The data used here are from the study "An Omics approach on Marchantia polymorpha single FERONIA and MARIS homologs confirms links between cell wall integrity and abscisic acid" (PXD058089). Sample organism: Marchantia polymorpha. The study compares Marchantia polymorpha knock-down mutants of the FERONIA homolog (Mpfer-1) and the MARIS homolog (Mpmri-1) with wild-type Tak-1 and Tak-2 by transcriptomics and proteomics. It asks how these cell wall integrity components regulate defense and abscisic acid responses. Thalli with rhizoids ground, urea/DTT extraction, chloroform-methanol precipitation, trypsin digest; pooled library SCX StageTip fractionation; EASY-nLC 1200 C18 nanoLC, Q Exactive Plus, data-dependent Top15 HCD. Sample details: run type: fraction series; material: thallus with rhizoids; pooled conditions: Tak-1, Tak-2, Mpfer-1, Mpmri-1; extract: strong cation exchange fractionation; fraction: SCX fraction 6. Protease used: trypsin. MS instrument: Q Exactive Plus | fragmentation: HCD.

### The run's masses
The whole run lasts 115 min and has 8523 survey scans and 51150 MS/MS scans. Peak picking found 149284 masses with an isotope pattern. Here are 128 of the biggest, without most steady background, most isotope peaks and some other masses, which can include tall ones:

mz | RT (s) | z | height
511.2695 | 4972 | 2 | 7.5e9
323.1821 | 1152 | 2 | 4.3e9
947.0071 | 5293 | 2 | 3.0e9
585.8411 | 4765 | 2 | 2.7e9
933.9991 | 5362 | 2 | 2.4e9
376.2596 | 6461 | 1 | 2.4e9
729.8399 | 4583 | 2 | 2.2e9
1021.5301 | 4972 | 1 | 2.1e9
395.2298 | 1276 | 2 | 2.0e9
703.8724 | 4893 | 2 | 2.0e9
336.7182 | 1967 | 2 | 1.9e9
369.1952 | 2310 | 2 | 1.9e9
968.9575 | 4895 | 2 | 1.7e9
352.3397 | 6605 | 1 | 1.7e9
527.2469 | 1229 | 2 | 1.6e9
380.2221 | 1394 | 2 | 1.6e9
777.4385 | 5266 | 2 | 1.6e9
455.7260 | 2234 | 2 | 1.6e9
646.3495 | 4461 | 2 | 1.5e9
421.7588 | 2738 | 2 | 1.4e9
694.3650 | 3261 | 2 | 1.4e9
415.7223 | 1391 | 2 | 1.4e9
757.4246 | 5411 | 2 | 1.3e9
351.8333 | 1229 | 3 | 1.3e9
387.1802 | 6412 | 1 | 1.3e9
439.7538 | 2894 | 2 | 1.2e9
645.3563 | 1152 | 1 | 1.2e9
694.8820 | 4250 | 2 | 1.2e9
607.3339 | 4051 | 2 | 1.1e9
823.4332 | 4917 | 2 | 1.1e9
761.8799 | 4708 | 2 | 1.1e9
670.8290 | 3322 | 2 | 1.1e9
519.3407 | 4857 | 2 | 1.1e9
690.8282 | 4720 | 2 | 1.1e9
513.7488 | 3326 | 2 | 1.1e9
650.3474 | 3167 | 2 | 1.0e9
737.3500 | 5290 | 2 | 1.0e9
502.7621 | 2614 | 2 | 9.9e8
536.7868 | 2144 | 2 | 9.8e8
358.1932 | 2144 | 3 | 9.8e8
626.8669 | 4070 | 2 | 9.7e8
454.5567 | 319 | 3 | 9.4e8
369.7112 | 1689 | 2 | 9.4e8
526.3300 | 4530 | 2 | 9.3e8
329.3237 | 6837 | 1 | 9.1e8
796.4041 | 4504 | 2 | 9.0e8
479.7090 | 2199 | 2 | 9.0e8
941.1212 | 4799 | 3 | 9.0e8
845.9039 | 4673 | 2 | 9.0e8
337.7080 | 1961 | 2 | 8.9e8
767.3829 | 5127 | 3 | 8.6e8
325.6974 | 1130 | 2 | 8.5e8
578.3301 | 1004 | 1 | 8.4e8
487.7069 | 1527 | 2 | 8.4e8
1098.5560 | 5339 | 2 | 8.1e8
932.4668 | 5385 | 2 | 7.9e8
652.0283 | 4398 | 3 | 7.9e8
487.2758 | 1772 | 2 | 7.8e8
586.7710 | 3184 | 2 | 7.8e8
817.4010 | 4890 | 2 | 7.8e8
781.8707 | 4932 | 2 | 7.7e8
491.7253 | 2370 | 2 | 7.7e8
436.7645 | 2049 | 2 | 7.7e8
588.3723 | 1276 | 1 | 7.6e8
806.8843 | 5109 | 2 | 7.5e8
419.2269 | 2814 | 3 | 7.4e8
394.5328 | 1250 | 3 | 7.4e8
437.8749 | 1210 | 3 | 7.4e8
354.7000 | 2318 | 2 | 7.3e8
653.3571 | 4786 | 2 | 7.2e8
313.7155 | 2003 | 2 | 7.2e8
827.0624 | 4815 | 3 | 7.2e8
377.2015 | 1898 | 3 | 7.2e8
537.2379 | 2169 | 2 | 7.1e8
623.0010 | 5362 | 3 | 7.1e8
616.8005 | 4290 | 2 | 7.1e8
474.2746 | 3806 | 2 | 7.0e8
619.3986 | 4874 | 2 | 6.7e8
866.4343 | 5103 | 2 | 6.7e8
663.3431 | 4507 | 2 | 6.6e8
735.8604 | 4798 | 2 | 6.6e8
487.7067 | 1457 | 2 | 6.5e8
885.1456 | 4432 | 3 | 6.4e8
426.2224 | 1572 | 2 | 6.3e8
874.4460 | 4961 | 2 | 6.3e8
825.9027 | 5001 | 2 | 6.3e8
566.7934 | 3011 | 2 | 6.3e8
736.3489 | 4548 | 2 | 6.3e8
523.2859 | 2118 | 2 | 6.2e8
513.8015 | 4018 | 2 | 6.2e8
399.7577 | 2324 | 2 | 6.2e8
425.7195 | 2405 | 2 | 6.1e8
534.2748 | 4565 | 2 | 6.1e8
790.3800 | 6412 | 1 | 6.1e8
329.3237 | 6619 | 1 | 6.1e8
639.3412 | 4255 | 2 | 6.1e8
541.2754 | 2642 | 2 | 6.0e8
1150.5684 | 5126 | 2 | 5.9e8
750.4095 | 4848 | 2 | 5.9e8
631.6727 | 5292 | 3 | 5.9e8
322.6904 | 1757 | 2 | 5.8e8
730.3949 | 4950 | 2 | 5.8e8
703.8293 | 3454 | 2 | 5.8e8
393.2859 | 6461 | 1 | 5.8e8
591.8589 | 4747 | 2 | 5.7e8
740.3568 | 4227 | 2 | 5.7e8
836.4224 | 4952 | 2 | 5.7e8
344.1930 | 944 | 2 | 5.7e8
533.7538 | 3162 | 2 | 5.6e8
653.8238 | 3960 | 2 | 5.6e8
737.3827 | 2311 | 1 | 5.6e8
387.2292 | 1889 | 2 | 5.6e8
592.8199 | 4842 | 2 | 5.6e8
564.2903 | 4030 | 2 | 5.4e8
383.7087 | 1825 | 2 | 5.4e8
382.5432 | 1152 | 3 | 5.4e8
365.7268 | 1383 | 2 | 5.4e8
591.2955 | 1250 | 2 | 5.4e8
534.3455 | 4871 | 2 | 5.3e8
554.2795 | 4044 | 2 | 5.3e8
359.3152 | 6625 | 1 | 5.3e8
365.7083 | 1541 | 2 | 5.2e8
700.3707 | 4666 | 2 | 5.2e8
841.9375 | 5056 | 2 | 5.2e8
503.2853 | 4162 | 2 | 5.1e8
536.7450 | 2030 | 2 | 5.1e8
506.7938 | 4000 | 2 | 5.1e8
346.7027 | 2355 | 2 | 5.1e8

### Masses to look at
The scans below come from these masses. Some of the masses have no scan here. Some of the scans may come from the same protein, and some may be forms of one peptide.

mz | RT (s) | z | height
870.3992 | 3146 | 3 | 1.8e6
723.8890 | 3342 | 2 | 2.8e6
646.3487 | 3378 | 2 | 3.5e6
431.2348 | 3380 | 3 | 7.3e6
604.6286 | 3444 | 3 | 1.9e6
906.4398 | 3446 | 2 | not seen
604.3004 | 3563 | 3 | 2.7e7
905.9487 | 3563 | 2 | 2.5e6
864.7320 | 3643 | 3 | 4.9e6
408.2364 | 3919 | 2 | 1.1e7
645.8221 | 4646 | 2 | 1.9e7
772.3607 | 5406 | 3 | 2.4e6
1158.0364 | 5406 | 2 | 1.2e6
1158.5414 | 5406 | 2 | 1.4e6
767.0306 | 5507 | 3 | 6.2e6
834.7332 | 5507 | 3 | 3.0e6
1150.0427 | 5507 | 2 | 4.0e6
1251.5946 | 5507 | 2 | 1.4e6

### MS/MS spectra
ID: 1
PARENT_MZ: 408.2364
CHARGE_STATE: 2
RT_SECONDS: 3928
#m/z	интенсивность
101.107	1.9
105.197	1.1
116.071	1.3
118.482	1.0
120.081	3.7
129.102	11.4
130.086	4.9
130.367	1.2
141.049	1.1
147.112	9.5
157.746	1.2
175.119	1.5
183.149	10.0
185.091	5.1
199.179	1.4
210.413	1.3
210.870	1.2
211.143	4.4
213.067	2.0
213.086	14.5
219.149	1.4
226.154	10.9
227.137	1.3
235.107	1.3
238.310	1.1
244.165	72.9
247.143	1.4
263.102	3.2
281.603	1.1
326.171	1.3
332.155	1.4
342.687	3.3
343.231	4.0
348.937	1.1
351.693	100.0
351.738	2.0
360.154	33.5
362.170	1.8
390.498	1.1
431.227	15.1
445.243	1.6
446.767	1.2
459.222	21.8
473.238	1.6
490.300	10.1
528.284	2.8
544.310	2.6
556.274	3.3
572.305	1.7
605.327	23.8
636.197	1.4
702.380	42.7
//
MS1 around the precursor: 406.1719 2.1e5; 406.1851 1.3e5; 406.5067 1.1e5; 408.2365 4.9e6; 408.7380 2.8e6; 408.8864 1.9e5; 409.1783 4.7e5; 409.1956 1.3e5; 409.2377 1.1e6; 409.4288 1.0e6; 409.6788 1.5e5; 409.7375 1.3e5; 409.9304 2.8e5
What each peak is:
- y1, 147.112
- y2, 244.165
- y3, 343.231
- y4, 490.300
- y5, 605.327
- y6, 702.380
- y6^2+, 351.693
- b2, 211.143
- b3, 326.171
- b4, 473.238
- b5, 572.305
- y1-H2O, 129.102
- y1-NH3, 130.086
- y2-H2O, 226.154
- y2-NH3, 227.137
- y6-H2O^2+, 342.687
- a2, 183.149
- a4, 445.243
- a5, 544.310
- PD-CO internal, 185.091
- PD internal, 213.086
- FV-CO internal, 219.149
- DF-CO internal, 235.107
- FV internal, 247.143
- DF internal, 263.102
- PDF internal, 360.154
- DFV internal, 362.170
- PDFV internal, 459.222
- PDFVP internal, 556.274
- Imm-K, 101.107
- Imm-F, 120.081
Best match: LPDFVPK
Match confidence: 0.99
Runners-up: nothing close

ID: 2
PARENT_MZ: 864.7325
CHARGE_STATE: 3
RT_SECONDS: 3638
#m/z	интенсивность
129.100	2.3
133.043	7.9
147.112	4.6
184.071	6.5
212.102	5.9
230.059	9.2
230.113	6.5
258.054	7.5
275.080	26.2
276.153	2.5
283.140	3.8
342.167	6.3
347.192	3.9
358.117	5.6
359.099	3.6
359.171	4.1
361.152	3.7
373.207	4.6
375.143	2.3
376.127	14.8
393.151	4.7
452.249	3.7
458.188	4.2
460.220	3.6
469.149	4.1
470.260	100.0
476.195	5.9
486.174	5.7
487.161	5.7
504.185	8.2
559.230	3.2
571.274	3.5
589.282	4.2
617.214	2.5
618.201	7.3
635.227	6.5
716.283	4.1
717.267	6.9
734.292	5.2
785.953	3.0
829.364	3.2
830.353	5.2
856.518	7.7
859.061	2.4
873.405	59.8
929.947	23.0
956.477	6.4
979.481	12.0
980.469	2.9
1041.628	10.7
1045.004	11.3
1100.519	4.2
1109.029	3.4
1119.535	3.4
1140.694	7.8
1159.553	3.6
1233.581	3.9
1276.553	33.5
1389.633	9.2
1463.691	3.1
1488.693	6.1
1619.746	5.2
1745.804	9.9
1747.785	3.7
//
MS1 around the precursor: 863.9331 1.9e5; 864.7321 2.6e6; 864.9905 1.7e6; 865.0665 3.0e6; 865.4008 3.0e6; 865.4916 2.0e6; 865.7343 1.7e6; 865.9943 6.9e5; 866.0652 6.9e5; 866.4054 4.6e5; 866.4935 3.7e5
What each peak is:
- y1, 147.112
- y2, 276.153
- y3, 373.207
- y4, 470.260
- y9, 956.477
- y10, 1119.535
- y11, 1233.581
- y16, 1745.804
- y16^2+, 873.405
- y17^2+, 929.947
- y18^2+, 979.481
- y19^2+, 1045.004
- y20^2+, 1109.029
- y21^2+, 1159.553
- b2, 275.080
- b3, 376.127
- b4, 504.185
- b5, 635.227
- b6, 734.292
- y1-H2O, 129.100
- y4-H2O, 452.249
- y20-NH3^2+, 1100.519
- b2-NH3, 258.054
- b3-H2O, 358.117
- b3-NH3, 359.099
- b4-H2O, 486.174
- b4-NH3, 487.161
- b5-H2O, 617.214
- b5-NH3, 618.201
- b6-H2O, 716.283
- b6-NH3, 717.267
- b7-H2O, 829.364
- b7-NH3, 830.353
- a1, 133.043
- p-NH3^3+, 859.061
- PN internal, 212.102
- TQ internal, 230.113
- PNA internal, 283.140
- QMV internal, 359.171
- TQM internal, 361.152
- TQMV internal, 460.220
Best match: C(cam)NTQMVIPNATENYGASRDPPEK
Match confidence: 0.99
Runners-up: nothing close
Probable co-eluting peptide: SASTEIVGKPTVLVAEK [z=2] - y3 347.192, b5 476.195, b6 589.282, y10 1041.628, y11 1140.694

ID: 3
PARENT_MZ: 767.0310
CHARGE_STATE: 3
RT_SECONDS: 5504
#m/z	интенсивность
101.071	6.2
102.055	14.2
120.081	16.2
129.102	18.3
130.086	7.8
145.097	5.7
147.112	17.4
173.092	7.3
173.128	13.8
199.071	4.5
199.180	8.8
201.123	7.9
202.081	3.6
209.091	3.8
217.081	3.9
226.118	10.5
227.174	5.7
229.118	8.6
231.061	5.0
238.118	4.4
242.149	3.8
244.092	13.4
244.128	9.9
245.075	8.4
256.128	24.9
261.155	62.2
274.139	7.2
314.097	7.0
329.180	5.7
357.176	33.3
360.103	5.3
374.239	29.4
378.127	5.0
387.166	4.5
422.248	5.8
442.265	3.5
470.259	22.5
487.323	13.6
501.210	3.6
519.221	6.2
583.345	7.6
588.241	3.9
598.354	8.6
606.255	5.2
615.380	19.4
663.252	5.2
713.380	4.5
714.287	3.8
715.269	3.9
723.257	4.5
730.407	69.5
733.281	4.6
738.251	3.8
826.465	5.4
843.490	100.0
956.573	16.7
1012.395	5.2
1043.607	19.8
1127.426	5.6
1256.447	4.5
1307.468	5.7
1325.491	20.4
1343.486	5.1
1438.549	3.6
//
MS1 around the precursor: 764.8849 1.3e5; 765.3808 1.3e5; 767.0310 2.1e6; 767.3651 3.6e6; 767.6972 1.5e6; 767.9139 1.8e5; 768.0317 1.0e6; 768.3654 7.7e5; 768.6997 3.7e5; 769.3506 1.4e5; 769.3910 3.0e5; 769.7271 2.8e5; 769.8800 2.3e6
What each peak is:
- y1, 147.112
- y2, 261.155
- y3, 374.239
- y4, 487.323
- y5, 615.380
- y6, 730.407
- y7, 843.490
- y7^2+, 422.248
- y8, 956.573
- y9, 1043.607
- b2, 173.092
- b3, 274.139
- b5, 519.221
- b6, 606.255
- b10, 1012.395
- b11, 1127.426
- y1-H2O, 129.102
- y1-NH3, 130.086
- y2-NH3, 244.128
- y5-NH3, 598.354
- y6-NH3, 713.380
- y7-NH3, 826.465
- b3-H2O, 256.128
- b4-H2O, 387.166
- b5-H2O, 501.210
- b6-H2O, 588.241
- b8-NH3, 733.281
- b13-H2O, 1325.491
- a2, 145.097
- SI-CO internal, 173.128
- ES-H2O internal, 199.071
- II-CO internal, 199.180
- SI internal, 201.123
- NS internal, 202.081
- ES internal, 217.081
- II internal, 227.174
- ID internal, 229.118
- DD internal, 231.061
- QL internal, 242.149
- DQ internal, 244.092
- DE internal, 245.075
- IDQ internal, 357.176
- DDE internal, 360.103
- FDD internal, 378.127
- IIDQ internal, 470.259
- Imm-Q, 101.071
- Imm-E, 102.055
- Imm-F, 120.081
Best match: ATTMNSGSFDDESIIDQLINK
Match confidence: 0.99
Runners-up: nothing close

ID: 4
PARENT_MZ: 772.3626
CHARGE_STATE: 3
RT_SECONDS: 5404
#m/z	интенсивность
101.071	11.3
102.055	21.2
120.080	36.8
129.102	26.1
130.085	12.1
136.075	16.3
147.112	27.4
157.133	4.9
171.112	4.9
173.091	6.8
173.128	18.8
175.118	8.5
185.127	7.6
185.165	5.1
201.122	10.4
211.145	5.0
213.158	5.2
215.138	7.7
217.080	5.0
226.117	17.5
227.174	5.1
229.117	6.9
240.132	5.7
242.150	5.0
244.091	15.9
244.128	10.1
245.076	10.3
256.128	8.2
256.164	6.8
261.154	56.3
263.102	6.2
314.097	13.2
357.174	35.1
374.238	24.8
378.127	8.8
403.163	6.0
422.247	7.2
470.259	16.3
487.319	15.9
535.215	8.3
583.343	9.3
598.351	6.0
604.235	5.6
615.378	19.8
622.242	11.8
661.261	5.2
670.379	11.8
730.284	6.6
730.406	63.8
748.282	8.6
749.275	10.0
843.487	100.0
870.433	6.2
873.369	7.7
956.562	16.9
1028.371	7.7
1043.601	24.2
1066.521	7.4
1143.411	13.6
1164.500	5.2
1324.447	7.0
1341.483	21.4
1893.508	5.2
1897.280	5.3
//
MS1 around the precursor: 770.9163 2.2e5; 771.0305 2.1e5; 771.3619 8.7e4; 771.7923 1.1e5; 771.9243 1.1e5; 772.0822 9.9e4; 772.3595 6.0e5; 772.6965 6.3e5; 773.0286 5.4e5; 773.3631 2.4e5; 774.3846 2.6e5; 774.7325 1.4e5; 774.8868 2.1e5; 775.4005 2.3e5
Compared with scan 3, this peptide measures about 15.99 Da heavier. The peaks in common include scan 3's y3, y4, y5, y6, y7, y7^2+, y8 and y9. Moved by the same mass: that scan's b5 to 535.215, b6 to 622.242, b11 to 1143.411.
What each peak is:
- y1, 147.112
- y2, 261.154
- y3, 374.238
- y4, 487.319
- y5, 615.378
- y6, 730.406
- y7, 843.487
- y7^2+, 422.247
- y8, 956.562
- y9, 1043.601
- b2, 173.091
- b5, 535.215
- b6, 622.242
- b11, 1143.411
- y1-H2O, 129.102
- y1-NH3, 130.085
- y2-NH3, 244.128
- y5-NH3, 598.351
- b3-H2O, 256.128
- b4-CH4SO, 357.174
- b4-H2O, 403.163
- b6-H2O, 604.235
- b7-H2O, 661.261
- b8-H2O, 748.282
- b8-NH3, 749.275
- b13-H2O, 1341.483
- SI-CO internal, 173.128
- SI internal, 201.122
- ES internal, 217.080
- II internal, 227.174
- ID internal, 229.117
- QL internal, 242.150
- DQ internal, 244.091
- DE internal, 245.076
- FD internal, 263.102
- FDD internal, 378.127
- IIDQ internal, 470.259
- Imm-Q, 101.071
- Imm-E, 102.055
- Imm-F, 120.080
Best match: ATTM(ox)NSGSFDDESIIDQLINK
Match confidence: 0.99
Runners-up: nothing close

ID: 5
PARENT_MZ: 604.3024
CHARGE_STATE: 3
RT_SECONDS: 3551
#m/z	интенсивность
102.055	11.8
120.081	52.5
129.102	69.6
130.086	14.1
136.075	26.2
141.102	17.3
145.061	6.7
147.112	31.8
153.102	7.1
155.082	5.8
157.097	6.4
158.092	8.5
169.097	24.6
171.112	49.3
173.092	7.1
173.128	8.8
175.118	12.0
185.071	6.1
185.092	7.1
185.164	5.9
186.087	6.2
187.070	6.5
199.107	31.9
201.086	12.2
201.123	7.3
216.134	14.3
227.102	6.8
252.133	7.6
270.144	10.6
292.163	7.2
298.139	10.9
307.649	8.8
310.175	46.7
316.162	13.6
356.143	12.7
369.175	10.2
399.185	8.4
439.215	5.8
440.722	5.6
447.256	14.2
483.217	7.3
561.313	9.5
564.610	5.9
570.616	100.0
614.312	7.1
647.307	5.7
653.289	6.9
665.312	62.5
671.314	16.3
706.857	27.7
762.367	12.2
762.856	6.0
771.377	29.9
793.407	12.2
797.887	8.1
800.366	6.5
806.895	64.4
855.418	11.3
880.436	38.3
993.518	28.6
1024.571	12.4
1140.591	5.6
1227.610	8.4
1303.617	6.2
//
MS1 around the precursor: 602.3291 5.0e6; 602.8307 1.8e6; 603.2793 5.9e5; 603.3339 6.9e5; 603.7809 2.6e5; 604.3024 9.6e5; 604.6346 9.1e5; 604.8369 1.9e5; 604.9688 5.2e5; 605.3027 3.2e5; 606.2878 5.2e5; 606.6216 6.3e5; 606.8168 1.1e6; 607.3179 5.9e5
What each peak is:
- y1, 147.112
- y2, 310.175
- y3, 439.215
- y5, 665.312
- y6, 793.407
- y7, 880.436
- y7^2+, 440.722
- y8, 993.518
- y9, 1140.591
- y10, 1227.610
- y10^2+, 614.312
- y12^2+, 706.857
- y13^2+, 771.377
- y14^2+, 806.895
- y15^2+, 855.418
- y15^3+, 570.616
- b2, 199.107
- b3, 270.144
- b4, 399.185
- y1-H2O, 129.102
- y1-NH3, 130.086
- y2-H2O, 292.163
- y5-H2O, 647.307
- y13-H2O^2+, 762.367
- y13-NH3^2+, 762.856
- y14-H2O^2+, 797.887
- b3-H2O, 252.133
- b7-H2O, 653.289
- a2, 171.112
- PA-CO internal, 141.102
- AN-CO internal, 158.092
- PA internal, 169.097
- AE-CO internal, 173.092
- LS-CO internal, 173.128
- AN internal, 186.087
- AE internal, 201.086
- LS internal, 201.123
- SK internal, 216.134
- PE internal, 227.102
- PAE internal, 298.139
- PEE internal, 356.143
- PAEA internal, 369.175
- PAEAN internal, 483.217
- Imm-E, 102.055
- Imm-F, 120.081
- Imm-Y, 136.075
Best match: TPAEANSFLSKPEEYK
Match confidence: 0.99
Runners-up: nothing close

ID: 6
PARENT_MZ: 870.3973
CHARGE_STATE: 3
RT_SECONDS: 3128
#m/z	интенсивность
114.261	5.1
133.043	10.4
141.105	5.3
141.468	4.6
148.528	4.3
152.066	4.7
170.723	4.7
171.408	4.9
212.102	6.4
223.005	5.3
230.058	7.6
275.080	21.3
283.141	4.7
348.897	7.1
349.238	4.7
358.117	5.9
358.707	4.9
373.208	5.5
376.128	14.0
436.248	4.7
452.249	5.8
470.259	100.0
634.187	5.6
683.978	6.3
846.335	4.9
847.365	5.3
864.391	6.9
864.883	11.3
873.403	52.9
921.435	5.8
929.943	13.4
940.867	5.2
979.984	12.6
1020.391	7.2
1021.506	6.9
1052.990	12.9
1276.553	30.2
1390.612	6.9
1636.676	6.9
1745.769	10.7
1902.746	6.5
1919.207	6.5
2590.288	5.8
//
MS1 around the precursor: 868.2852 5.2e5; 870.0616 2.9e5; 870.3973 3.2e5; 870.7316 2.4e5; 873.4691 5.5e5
What each peak is:
- y3, 373.208
- y4, 470.259
- y16^2+, 873.403
- y17^2+, 929.943
- y19^2+, 1052.990
- b2, 275.080
- b3, 376.128
- y4-H2O, 452.249
- y16-NH3^2+, 864.883
- y17-NH3^2+, 921.435
- b3-H2O, 358.117
- b5-NH3, 634.187
- b7-NH3, 846.335
- a1, 133.043
- p-NH3^3+, 864.391
- PN internal, 212.102
- PNA internal, 283.141
Best match: C(cam)NTQM(ox)VIPNATENYGASRDPPEK picked at isotope +1
Match confidence: 0.90
Runners-up: nothing close

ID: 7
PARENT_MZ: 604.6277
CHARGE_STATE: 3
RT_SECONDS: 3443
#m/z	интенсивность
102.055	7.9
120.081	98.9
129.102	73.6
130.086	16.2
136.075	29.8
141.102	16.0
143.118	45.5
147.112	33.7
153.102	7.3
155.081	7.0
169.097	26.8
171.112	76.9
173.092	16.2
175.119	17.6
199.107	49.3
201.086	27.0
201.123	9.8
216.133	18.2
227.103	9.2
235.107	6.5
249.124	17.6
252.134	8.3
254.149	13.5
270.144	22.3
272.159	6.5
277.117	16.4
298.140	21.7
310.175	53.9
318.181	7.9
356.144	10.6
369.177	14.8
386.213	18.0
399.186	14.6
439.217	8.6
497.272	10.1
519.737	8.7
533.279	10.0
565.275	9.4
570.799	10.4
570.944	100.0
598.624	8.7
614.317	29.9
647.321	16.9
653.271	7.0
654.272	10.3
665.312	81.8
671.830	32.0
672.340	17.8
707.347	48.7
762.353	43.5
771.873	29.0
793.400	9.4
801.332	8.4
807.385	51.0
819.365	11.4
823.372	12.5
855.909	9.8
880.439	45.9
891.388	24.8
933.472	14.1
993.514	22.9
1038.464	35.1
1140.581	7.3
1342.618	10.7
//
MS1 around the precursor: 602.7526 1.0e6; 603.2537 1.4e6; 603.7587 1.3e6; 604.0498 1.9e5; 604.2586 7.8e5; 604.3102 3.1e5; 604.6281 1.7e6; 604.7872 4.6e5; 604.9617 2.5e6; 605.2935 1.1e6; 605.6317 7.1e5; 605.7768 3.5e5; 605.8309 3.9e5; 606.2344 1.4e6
Against scan 5, the neutral mass is about 0.98 Da heavier. Recurring here: that scan's y2, y3, y5, y6, y7, y8, y9 and y10^2+. Shifted by that mass, divided by the ion's charge: scan 5's y12^2+ to 707.347, y13^2+ to 771.873, y14^2+ to 807.385, y15^2+ to 855.909, y15^3+ to 570.944.
What each peak is:
- y1, 147.112
- y2, 310.175
- y3, 439.217
- y5, 665.312
- y6, 793.400
- y7, 880.439
- y8, 993.514
- y9, 1140.581
- y9^2+, 570.799
- y10^2+, 614.317
- y11^2+, 671.830
- y12^2+, 707.347
- y13^2+, 771.873
- y14^2+, 807.385
- y15^2+, 855.909
- y15^3+, 570.944
- b2, 199.107
- b3, 270.144
- b4, 399.186
- y1-H2O, 129.102
- y1-NH3, 130.086
- b3-H2O, 252.134
- b7-H2O, 654.272
- b8-H2O, 801.332
- b11-H2O^2+, 565.275
- a2, 171.112
- p-H2O^3+, 598.624
- PA-CO internal, 141.102
- PA internal, 169.097
- AE-CO internal, 173.092
- AE internal, 201.086
- LS internal, 201.123
- SK internal, 216.133
- PE internal, 227.103
- SF internal, 235.107
- PAE internal, 298.140
- PEE internal, 356.144
- PAEA internal, 369.177
- Imm-E, 102.055
- Imm-F, 120.081
- Imm-Y, 136.075
Best match: TPAEAN(deam)SFLSKPEEYK
Match confidence: 0.99
Runners-up: nothing close

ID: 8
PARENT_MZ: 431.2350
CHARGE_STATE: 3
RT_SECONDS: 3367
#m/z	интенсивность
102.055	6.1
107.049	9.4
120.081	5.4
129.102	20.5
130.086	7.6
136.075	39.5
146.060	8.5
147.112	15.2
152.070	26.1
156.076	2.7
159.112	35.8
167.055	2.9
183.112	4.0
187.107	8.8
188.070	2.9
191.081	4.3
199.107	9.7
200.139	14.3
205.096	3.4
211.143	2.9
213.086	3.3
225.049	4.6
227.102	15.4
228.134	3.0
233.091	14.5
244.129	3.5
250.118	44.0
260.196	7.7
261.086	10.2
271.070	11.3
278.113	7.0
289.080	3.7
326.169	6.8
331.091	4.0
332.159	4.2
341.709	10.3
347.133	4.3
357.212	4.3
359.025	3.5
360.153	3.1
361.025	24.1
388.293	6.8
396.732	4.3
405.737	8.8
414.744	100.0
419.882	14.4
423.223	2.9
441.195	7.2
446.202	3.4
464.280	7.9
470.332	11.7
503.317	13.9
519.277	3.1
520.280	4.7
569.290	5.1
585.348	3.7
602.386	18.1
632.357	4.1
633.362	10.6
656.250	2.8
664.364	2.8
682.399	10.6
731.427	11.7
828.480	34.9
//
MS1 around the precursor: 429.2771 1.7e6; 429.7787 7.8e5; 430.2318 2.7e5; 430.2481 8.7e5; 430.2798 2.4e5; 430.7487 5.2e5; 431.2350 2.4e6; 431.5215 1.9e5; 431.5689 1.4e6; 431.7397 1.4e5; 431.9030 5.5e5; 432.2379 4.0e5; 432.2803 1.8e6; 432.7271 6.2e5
What each peak is:
- y1, 147.112
- y2, 260.196
- y3, 388.293
- y4, 503.317
- y5, 602.386
- y6, 731.427
- y7, 828.480
- y7^2+, 414.744
- y8^2+, 464.280
- b2, 278.113
- y1-H2O, 129.102
- y1-NH3, 130.086
- y6-H2O^2+, 357.212
- y7-H2O^2+, 405.737
- b2-NH3, 261.086
- b3-H2O, 347.133
- b4-H2O, 446.202
- a2, 250.118
- SV-CO internal, 159.112
- SV internal, 187.107
- PE-CO internal, 199.107
- PE internal, 227.102
- DK internal, 244.129
- VPE internal, 326.169
- PEVD internal, 441.195
- PEVDK internal, 569.290
- Imm-E, 102.055
- Imm-Y, 136.075
Best match: NYSVPEVDKLK
Match confidence: 0.99
Runners-up: nothing close

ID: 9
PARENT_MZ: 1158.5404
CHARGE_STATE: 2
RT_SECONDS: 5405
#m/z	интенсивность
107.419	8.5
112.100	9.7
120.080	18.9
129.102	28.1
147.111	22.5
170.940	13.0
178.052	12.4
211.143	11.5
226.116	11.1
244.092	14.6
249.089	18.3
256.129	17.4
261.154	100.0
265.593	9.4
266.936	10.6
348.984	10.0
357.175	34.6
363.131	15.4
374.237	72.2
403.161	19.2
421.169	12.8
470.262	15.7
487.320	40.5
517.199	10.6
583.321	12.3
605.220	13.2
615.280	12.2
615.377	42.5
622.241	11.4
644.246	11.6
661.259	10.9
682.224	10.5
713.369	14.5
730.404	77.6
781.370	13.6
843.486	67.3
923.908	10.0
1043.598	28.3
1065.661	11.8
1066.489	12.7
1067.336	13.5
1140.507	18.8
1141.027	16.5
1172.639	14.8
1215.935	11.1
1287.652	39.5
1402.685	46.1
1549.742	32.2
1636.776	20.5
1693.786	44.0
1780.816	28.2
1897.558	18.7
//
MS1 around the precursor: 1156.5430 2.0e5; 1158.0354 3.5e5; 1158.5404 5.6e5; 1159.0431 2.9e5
What each peak is:
- y1, 147.111
- y2, 261.154
- y3, 374.237
- y4, 487.320
- y5, 615.377
- y6, 730.404
- y7, 843.486
- y9, 1043.598
- y10, 1172.639
- y11, 1287.652
- y12, 1402.685
- y13, 1549.742
- y14, 1636.776
- y15, 1693.786
- y16, 1780.816
- b4, 421.169
- b6, 622.241
- y1-H2O, 129.102
- y6-NH3, 713.369
- b3-H2O, 256.129
- b4-CH4SO, 357.175
- b4-H2O, 403.161
- b5-H2O, 517.199
- b6-NH3, 605.220
- b7-H2O, 661.259
- DQ internal, 244.092
- TM(ox) internal, 249.089
- TM(ox)N internal, 363.131
- Imm-F, 120.080
Best match: ATTM(ox)NSGSFDDESIIDQLINK picked at isotope +1
Match confidence: 0.99
Runners-up: nothing close

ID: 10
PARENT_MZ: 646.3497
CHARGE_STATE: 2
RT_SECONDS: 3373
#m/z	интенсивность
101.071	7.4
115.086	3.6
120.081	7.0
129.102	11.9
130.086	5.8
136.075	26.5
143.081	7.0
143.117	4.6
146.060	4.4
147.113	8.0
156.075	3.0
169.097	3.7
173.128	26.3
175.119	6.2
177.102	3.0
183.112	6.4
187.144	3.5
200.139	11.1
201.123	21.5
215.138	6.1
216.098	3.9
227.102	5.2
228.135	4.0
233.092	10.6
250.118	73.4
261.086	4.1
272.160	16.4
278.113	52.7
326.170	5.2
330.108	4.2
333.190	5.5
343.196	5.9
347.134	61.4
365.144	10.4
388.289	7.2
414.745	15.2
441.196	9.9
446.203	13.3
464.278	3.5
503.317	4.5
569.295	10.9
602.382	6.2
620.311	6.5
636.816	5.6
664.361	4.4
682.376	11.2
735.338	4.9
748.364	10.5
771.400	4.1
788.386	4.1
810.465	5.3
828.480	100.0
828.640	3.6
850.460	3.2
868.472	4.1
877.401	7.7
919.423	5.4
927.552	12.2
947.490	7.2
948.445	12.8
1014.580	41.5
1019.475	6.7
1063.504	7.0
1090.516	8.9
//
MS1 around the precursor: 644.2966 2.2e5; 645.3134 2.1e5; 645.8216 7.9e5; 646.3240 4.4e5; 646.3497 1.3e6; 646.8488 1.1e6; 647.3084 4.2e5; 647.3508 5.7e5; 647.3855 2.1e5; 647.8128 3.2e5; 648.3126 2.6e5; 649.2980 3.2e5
Same neutral mass as scan 8, at another charge and at about the same time. The peaks in common include scan 8's b2, y1, y3, y4, y5, y7, y7^2+ and y8^2+.
What each peak is:
- y1, 147.113
- y3, 388.289
- y4, 503.317
- y5, 602.382
- y7, 828.480
- y7^2+, 414.745
- y8, 927.552
- y8^2+, 464.278
- y9, 1014.580
- b2, 278.113
- b3, 365.144
- y1-H2O, 129.102
- y1-NH3, 130.086
- y7-H2O, 810.465
- b2-NH3, 261.086
- b3-H2O, 347.134
- b4-H2O, 446.203
- a2, 250.118
- PE internal, 227.102
- VPE internal, 326.170
- PEVD internal, 441.196
- PEVDK internal, 569.295
- PEVDKL internal, 682.376
- Imm-Y, 136.075
Best match: NYSVPEVDKLK
Match confidence: 0.99
Runners-up: nothing close
Probable co-eluting peptide: SLAAAEGSAEAWK [z=2] - b2 201.123, b3 272.160, y2 333.190, b4 343.196, y7 748.364, y8 877.401, y9 948.445, y10 1019.475, y11 1090.516

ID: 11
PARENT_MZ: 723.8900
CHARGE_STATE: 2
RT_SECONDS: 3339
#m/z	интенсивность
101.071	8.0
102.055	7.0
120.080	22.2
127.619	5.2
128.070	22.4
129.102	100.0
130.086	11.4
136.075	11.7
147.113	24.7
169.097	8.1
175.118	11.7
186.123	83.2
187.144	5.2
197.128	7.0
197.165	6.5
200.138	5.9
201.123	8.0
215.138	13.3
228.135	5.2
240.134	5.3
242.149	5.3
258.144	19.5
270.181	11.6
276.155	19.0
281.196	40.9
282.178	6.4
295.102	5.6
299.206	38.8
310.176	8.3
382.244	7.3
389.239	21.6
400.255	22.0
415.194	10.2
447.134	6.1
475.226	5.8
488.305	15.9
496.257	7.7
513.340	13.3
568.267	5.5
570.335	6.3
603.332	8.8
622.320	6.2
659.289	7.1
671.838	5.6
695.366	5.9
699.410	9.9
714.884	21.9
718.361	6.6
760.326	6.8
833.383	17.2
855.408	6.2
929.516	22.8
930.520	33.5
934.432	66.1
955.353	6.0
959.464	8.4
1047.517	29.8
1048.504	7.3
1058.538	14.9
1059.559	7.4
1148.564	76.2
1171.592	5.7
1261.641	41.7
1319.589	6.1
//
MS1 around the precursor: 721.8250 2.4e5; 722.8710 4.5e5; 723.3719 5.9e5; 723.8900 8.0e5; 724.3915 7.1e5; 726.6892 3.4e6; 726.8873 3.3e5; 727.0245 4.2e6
What each peak is:
- y1, 147.113
- y2, 276.155
- y3, 389.239
- y4, 488.305
- y5, 603.332
- y6, 718.361
- y7, 833.383
- y8, 934.432
- y9, 1047.517
- y10, 1148.564
- y11, 1261.641
- y12^2+, 695.366
- b2, 186.123
- b3, 299.206
- b4, 400.255
- b5, 513.340
- b9, 959.464
- b10, 1058.538
- y1-H2O, 129.102
- y1-NH3, 130.086
- y2-H2O, 258.144
- y11-H2O^2+, 622.320
- b2-NH3, 169.097
- b3-H2O, 281.196
- b3-NH3, 282.178
- b4-H2O, 382.244
- p-H2O^2+, 714.884
- LT-CO internal, 187.144
- LT-H2O internal, 197.128
- LT internal, 215.138
- TDDD internal, 447.134
- Imm-E, 102.055
Best match: GKLTLTDDDVIEK
Match confidence: 0.99
Runners-up: nothing close

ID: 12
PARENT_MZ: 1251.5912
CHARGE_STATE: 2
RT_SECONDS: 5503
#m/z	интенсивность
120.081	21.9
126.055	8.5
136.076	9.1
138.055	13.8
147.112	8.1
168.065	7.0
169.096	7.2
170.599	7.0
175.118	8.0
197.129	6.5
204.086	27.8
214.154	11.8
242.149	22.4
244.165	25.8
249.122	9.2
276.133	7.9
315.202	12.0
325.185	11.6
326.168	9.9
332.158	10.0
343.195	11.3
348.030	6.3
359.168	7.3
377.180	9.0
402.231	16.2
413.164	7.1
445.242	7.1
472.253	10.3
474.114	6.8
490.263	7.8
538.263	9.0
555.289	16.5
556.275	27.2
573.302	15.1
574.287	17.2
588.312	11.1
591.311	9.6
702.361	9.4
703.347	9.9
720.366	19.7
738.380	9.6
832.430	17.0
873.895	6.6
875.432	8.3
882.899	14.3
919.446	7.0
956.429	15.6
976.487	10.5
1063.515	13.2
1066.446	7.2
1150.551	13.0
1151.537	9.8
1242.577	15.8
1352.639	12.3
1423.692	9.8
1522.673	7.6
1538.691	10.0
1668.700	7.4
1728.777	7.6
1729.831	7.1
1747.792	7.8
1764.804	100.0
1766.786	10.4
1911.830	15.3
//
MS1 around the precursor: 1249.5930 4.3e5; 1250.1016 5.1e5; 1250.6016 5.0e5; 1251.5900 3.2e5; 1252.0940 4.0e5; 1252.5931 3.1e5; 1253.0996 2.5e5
What each peak is:
- y1, 147.112
- y2, 244.165
- y3, 315.202
- y4, 402.231
- y5, 588.312
- y7, 832.430
- y9, 976.487
- y10, 1063.515
- y14, 1423.692
- y15, 1538.691
- y17, 1764.804
- y17^2+, 882.899
- y18^2+, 956.429
- b2, 242.149
- b3, 343.195
- b4, 490.263
- b5, 591.311
- b6, 738.380
- b10, 1150.551
- b12, 1352.639
- y14-H2O^2+, 703.347
- y17-NH3, 1747.792
- y17-H2O^2+, 873.895
- b3-H2O, 325.185
- b3-NH3, 326.168
- b4-H2O, 472.253
- b5-H2O, 573.302
- b5-NH3, 574.287
- b6-H2O, 720.366
- a2, 214.154
- p-H2O^2+, 1242.577
- AP internal, 169.096
- TF internal, 249.122
- SPF internal, 332.158
- PEDA internal, 413.164
- Imm-F, 120.081
Best match: QLTFTFPEDATTSSGSPFWSAPK
Match confidence: 0.99
Runners-up: nothing close

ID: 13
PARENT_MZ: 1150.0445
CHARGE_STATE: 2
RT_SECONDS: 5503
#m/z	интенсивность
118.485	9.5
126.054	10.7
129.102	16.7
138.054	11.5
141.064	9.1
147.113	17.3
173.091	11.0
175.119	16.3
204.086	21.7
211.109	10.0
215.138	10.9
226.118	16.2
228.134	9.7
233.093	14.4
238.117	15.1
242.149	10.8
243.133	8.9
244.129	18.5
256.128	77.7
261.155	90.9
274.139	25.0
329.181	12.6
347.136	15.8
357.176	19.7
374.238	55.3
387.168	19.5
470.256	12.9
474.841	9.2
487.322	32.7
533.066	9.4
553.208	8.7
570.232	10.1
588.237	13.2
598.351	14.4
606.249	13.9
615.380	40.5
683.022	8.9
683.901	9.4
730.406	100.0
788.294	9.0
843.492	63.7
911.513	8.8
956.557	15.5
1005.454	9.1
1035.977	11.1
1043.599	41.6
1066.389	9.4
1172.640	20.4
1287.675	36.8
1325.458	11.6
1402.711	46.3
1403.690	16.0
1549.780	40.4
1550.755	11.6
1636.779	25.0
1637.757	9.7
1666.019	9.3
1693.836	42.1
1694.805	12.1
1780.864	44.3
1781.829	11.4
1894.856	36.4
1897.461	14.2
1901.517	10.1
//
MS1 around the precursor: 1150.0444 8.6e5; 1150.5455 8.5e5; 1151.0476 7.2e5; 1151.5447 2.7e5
Same neutral mass as scan 3, in a different charge state and at about the same time. Shared peaks include that scan's y1, y2, y3, y4, y5, y6, y7 and y9.
What each peak is:
- y1, 147.113
- y2, 261.155
- y3, 374.238
- y4, 487.322
- y5, 615.380
- y6, 730.406
- y7, 843.492
- y9, 1043.599
- y10, 1172.640
- y11, 1287.675
- y12, 1402.711
- y13, 1549.780
- y14, 1636.779
- y15, 1693.836
- y16, 1780.864
- b2, 173.091
- b3, 274.139
- b6, 606.249
- y1-H2O, 129.102
- y2-NH3, 244.129
- y5-NH3, 598.351
- b3-H2O, 256.128
- b4-H2O, 387.168
- b6-H2O, 588.237
- IN internal, 228.134
- TM internal, 233.093
- QL internal, 242.149
- TMN internal, 347.136
- IDQ internal, 357.176
- IIDQ internal, 470.256
Best match: ATTMNSGSFDDESIIDQLINK
Match confidence: 0.99
Runners-up: nothing close

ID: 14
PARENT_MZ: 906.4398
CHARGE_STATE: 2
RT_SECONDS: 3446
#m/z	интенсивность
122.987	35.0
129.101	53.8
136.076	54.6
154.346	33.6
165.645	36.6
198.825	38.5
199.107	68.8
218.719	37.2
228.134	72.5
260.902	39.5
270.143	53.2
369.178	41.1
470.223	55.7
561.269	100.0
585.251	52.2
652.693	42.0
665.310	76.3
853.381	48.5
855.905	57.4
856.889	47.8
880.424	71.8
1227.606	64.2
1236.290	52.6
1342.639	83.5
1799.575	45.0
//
Same neutral mass as scan 7, at another charge and at about the same time. Shared peaks include scan 7's b2, b3, y5, y7 and y15^2+.
What each peak is:
- y5, 665.310
- y7, 880.424
- y10, 1227.606
- y11, 1342.639
- y15^2+, 855.905
- b2, 199.107
- b3, 270.143
- b5, 470.223
- b6, 585.251
- y1-H2O, 129.101
- Imm-Y, 136.076
Best match: TPAEAN(deam)SFLSKPEEYK
Match confidence: 0.90
Runners-up: nothing close

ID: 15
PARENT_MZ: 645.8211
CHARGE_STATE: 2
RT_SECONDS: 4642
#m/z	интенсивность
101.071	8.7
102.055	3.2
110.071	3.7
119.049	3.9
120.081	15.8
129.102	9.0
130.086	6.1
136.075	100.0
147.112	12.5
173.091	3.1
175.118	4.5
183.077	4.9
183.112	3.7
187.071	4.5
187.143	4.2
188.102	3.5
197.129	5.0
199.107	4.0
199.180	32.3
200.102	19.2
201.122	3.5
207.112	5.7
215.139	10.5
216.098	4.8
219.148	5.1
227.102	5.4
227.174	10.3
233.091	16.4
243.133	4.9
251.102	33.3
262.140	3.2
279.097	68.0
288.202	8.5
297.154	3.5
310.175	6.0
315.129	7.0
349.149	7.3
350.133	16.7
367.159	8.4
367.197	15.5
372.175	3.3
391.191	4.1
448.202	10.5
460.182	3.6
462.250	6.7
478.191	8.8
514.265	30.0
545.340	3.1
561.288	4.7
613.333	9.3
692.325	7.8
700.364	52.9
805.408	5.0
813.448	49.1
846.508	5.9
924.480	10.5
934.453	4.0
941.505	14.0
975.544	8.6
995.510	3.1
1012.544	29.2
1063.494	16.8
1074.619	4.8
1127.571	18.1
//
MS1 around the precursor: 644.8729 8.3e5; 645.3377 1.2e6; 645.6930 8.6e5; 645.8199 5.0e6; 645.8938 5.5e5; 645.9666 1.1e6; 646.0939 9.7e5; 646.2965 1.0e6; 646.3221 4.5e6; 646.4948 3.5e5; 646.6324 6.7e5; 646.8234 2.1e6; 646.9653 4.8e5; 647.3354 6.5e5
What each peak is:
- y1, 147.112
- y2, 310.175
- y3, 367.197
- y4, 514.265
- y5, 613.333
- y6, 700.364
- y7, 813.448
- y8, 941.505
- y9, 1012.544
- y10, 1127.571
- b2, 279.097
- b3, 350.133
- b4, 478.191
- y1-H2O, 129.102
- y1-NH3, 130.086
- y8-NH3, 924.480
- y8-H2O^2+, 462.250
- y9-NH3, 995.510
- b4-H2O, 460.182
- a2, 251.102
- IS-H2O internal, 183.112
- DA internal, 187.071
- AQ internal, 200.102
- IS internal, 201.122
- DAQ internal, 315.129
- Imm-Q, 101.071
- Imm-F, 120.081
- Imm-Y, 136.075
Best match: YDAQISVFGYK
Match confidence: 0.99
Runners-up: nothing close
Probable co-eluting peptide: LIEEIMIGEDK [z=2] - b2 227.174, y2 262.140, y4 448.202, y5 561.288, y6 692.325, y7 805.408, y8 934.453, y9 1063.494

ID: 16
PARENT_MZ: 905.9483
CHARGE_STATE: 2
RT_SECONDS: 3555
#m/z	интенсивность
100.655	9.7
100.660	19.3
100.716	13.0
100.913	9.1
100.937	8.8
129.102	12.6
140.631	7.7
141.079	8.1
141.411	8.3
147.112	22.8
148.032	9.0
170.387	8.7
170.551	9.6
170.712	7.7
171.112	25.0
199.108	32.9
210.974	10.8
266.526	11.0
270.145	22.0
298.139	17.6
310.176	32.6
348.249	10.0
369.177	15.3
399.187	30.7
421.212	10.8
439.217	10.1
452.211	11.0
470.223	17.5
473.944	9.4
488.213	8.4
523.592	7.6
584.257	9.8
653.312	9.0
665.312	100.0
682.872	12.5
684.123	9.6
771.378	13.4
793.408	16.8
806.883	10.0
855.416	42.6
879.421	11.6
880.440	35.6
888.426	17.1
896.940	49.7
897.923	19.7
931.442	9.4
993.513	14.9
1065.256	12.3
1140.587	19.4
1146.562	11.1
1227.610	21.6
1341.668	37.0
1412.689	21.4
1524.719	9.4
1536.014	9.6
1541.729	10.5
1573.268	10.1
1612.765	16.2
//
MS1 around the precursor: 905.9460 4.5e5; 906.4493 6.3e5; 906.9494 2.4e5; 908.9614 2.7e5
The same neutral mass as scan 5, at another charge and at about the same time. Recurring here: that scan's y6, y7, y8, y9, y10, y13^2+, y14^2+ and y15^2+.
What each peak is:
- y1, 147.112
- y2, 310.176
- y3, 439.217
- y5, 665.312
- y6, 793.408
- y7, 880.440
- y8, 993.513
- y9, 1140.587
- y10, 1227.610
- y11, 1341.668
- y12, 1412.689
- y13, 1541.729
- y13^2+, 771.378
- y14, 1612.765
- y14^2+, 806.883
- y15^2+, 855.416
- b2, 199.108
- b3, 270.145
- b4, 399.187
- b5, 470.223
- b6, 584.257
- b9, 931.442
- b11, 1146.562
- y1-H2O, 129.102
- y3-H2O, 421.212
- y13-NH3, 1524.719
- b5-H2O, 452.211
- a2, 171.112
- p-H2O^2+, 896.940
- PAE internal, 298.139
- PAEA internal, 369.177
Best match: TPAEANSFLSKPEEYK
Match confidence: 0.99
Runners-up: nothing close

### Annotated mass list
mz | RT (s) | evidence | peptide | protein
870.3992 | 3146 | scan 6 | C(cam)NTQM(ox)VIPNATENYGASRDPPEK picked at isotope +1 | E1 ubiquitin-activating enzyme (A0A176VKI0)
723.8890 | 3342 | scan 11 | GKLTLTDDDVIEK | E1 ubiquitin-activating enzyme (A0A176VKI0)
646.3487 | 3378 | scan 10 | NYSVPEVDKLK | E1 ubiquitin-activating enzyme (A0A176VKI0)
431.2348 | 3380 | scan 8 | NYSVPEVDKLK | E1 ubiquitin-activating enzyme (A0A176VKI0)
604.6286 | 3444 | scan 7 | TPAEAN(deam)SFLSKPEEYK | E1 ubiquitin-activating enzyme (A0A176VKI0)
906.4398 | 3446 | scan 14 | TPAEAN(deam)SFLSKPEEYK | E1 ubiquitin-activating enzyme (A0A176VKI0)
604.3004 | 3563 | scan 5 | TPAEANSFLSKPEEYK | E1 ubiquitin-activating enzyme (A0A176VKI0)
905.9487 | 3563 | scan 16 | TPAEANSFLSKPEEYK | E1 ubiquitin-activating enzyme (A0A176VKI0)
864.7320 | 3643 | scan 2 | C(cam)NTQMVIPNATENYGASRDPPEK | E1 ubiquitin-activating enzyme (A0A176VKI0)
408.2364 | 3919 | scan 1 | LPDFVPK | E1 ubiquitin-activating enzyme (A0A176VKI0)
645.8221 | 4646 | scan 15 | YDAQISVFGYK | E1 ubiquitin-activating enzyme (A0A176VKI0)
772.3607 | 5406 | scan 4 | ATTM(ox)NSGSFDDESIIDQLINK | E1 ubiquitin-activating enzyme (A0A176VKI0)
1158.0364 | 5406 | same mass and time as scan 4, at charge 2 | ATTM(ox)NSGSFDDESIIDQLINK | E1 ubiquitin-activating enzyme (A0A176VKI0)
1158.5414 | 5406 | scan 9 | ATTM(ox)NSGSFDDESIIDQLINK picked at isotope +1 | E1 ubiquitin-activating enzyme (A0A176VKI0)
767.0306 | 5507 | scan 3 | ATTMNSGSFDDESIIDQLINK | E1 ubiquitin-activating enzyme (A0A176VKI0)
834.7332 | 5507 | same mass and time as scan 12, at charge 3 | QLTFTFPEDATTSSGSPFWSAPK | E1 ubiquitin-activating enzyme (A0A176VKI0)
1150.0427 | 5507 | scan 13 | ATTMNSGSFDDESIIDQLINK | E1 ubiquitin-activating enzyme (A0A176VKI0)
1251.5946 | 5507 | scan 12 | QLTFTFPEDATTSSGSPFWSAPK | E1 ubiquitin-activating enzyme (A0A176VKI0)

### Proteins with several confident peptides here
- Scans 1, 2, 3, 4, 5, 6, 7, 8, 9, 10, 11, 12, 13, 14, 15 and 16: 8 peptides of E1 ubiquitin-activating enzyme (AXG93_421s1070, A0A176VKI0). These scans cover residues 451-461, 498-510, 605-627, 659-674, 725-747, 800-806, 817-837 and 879-889 of its 1055 residues.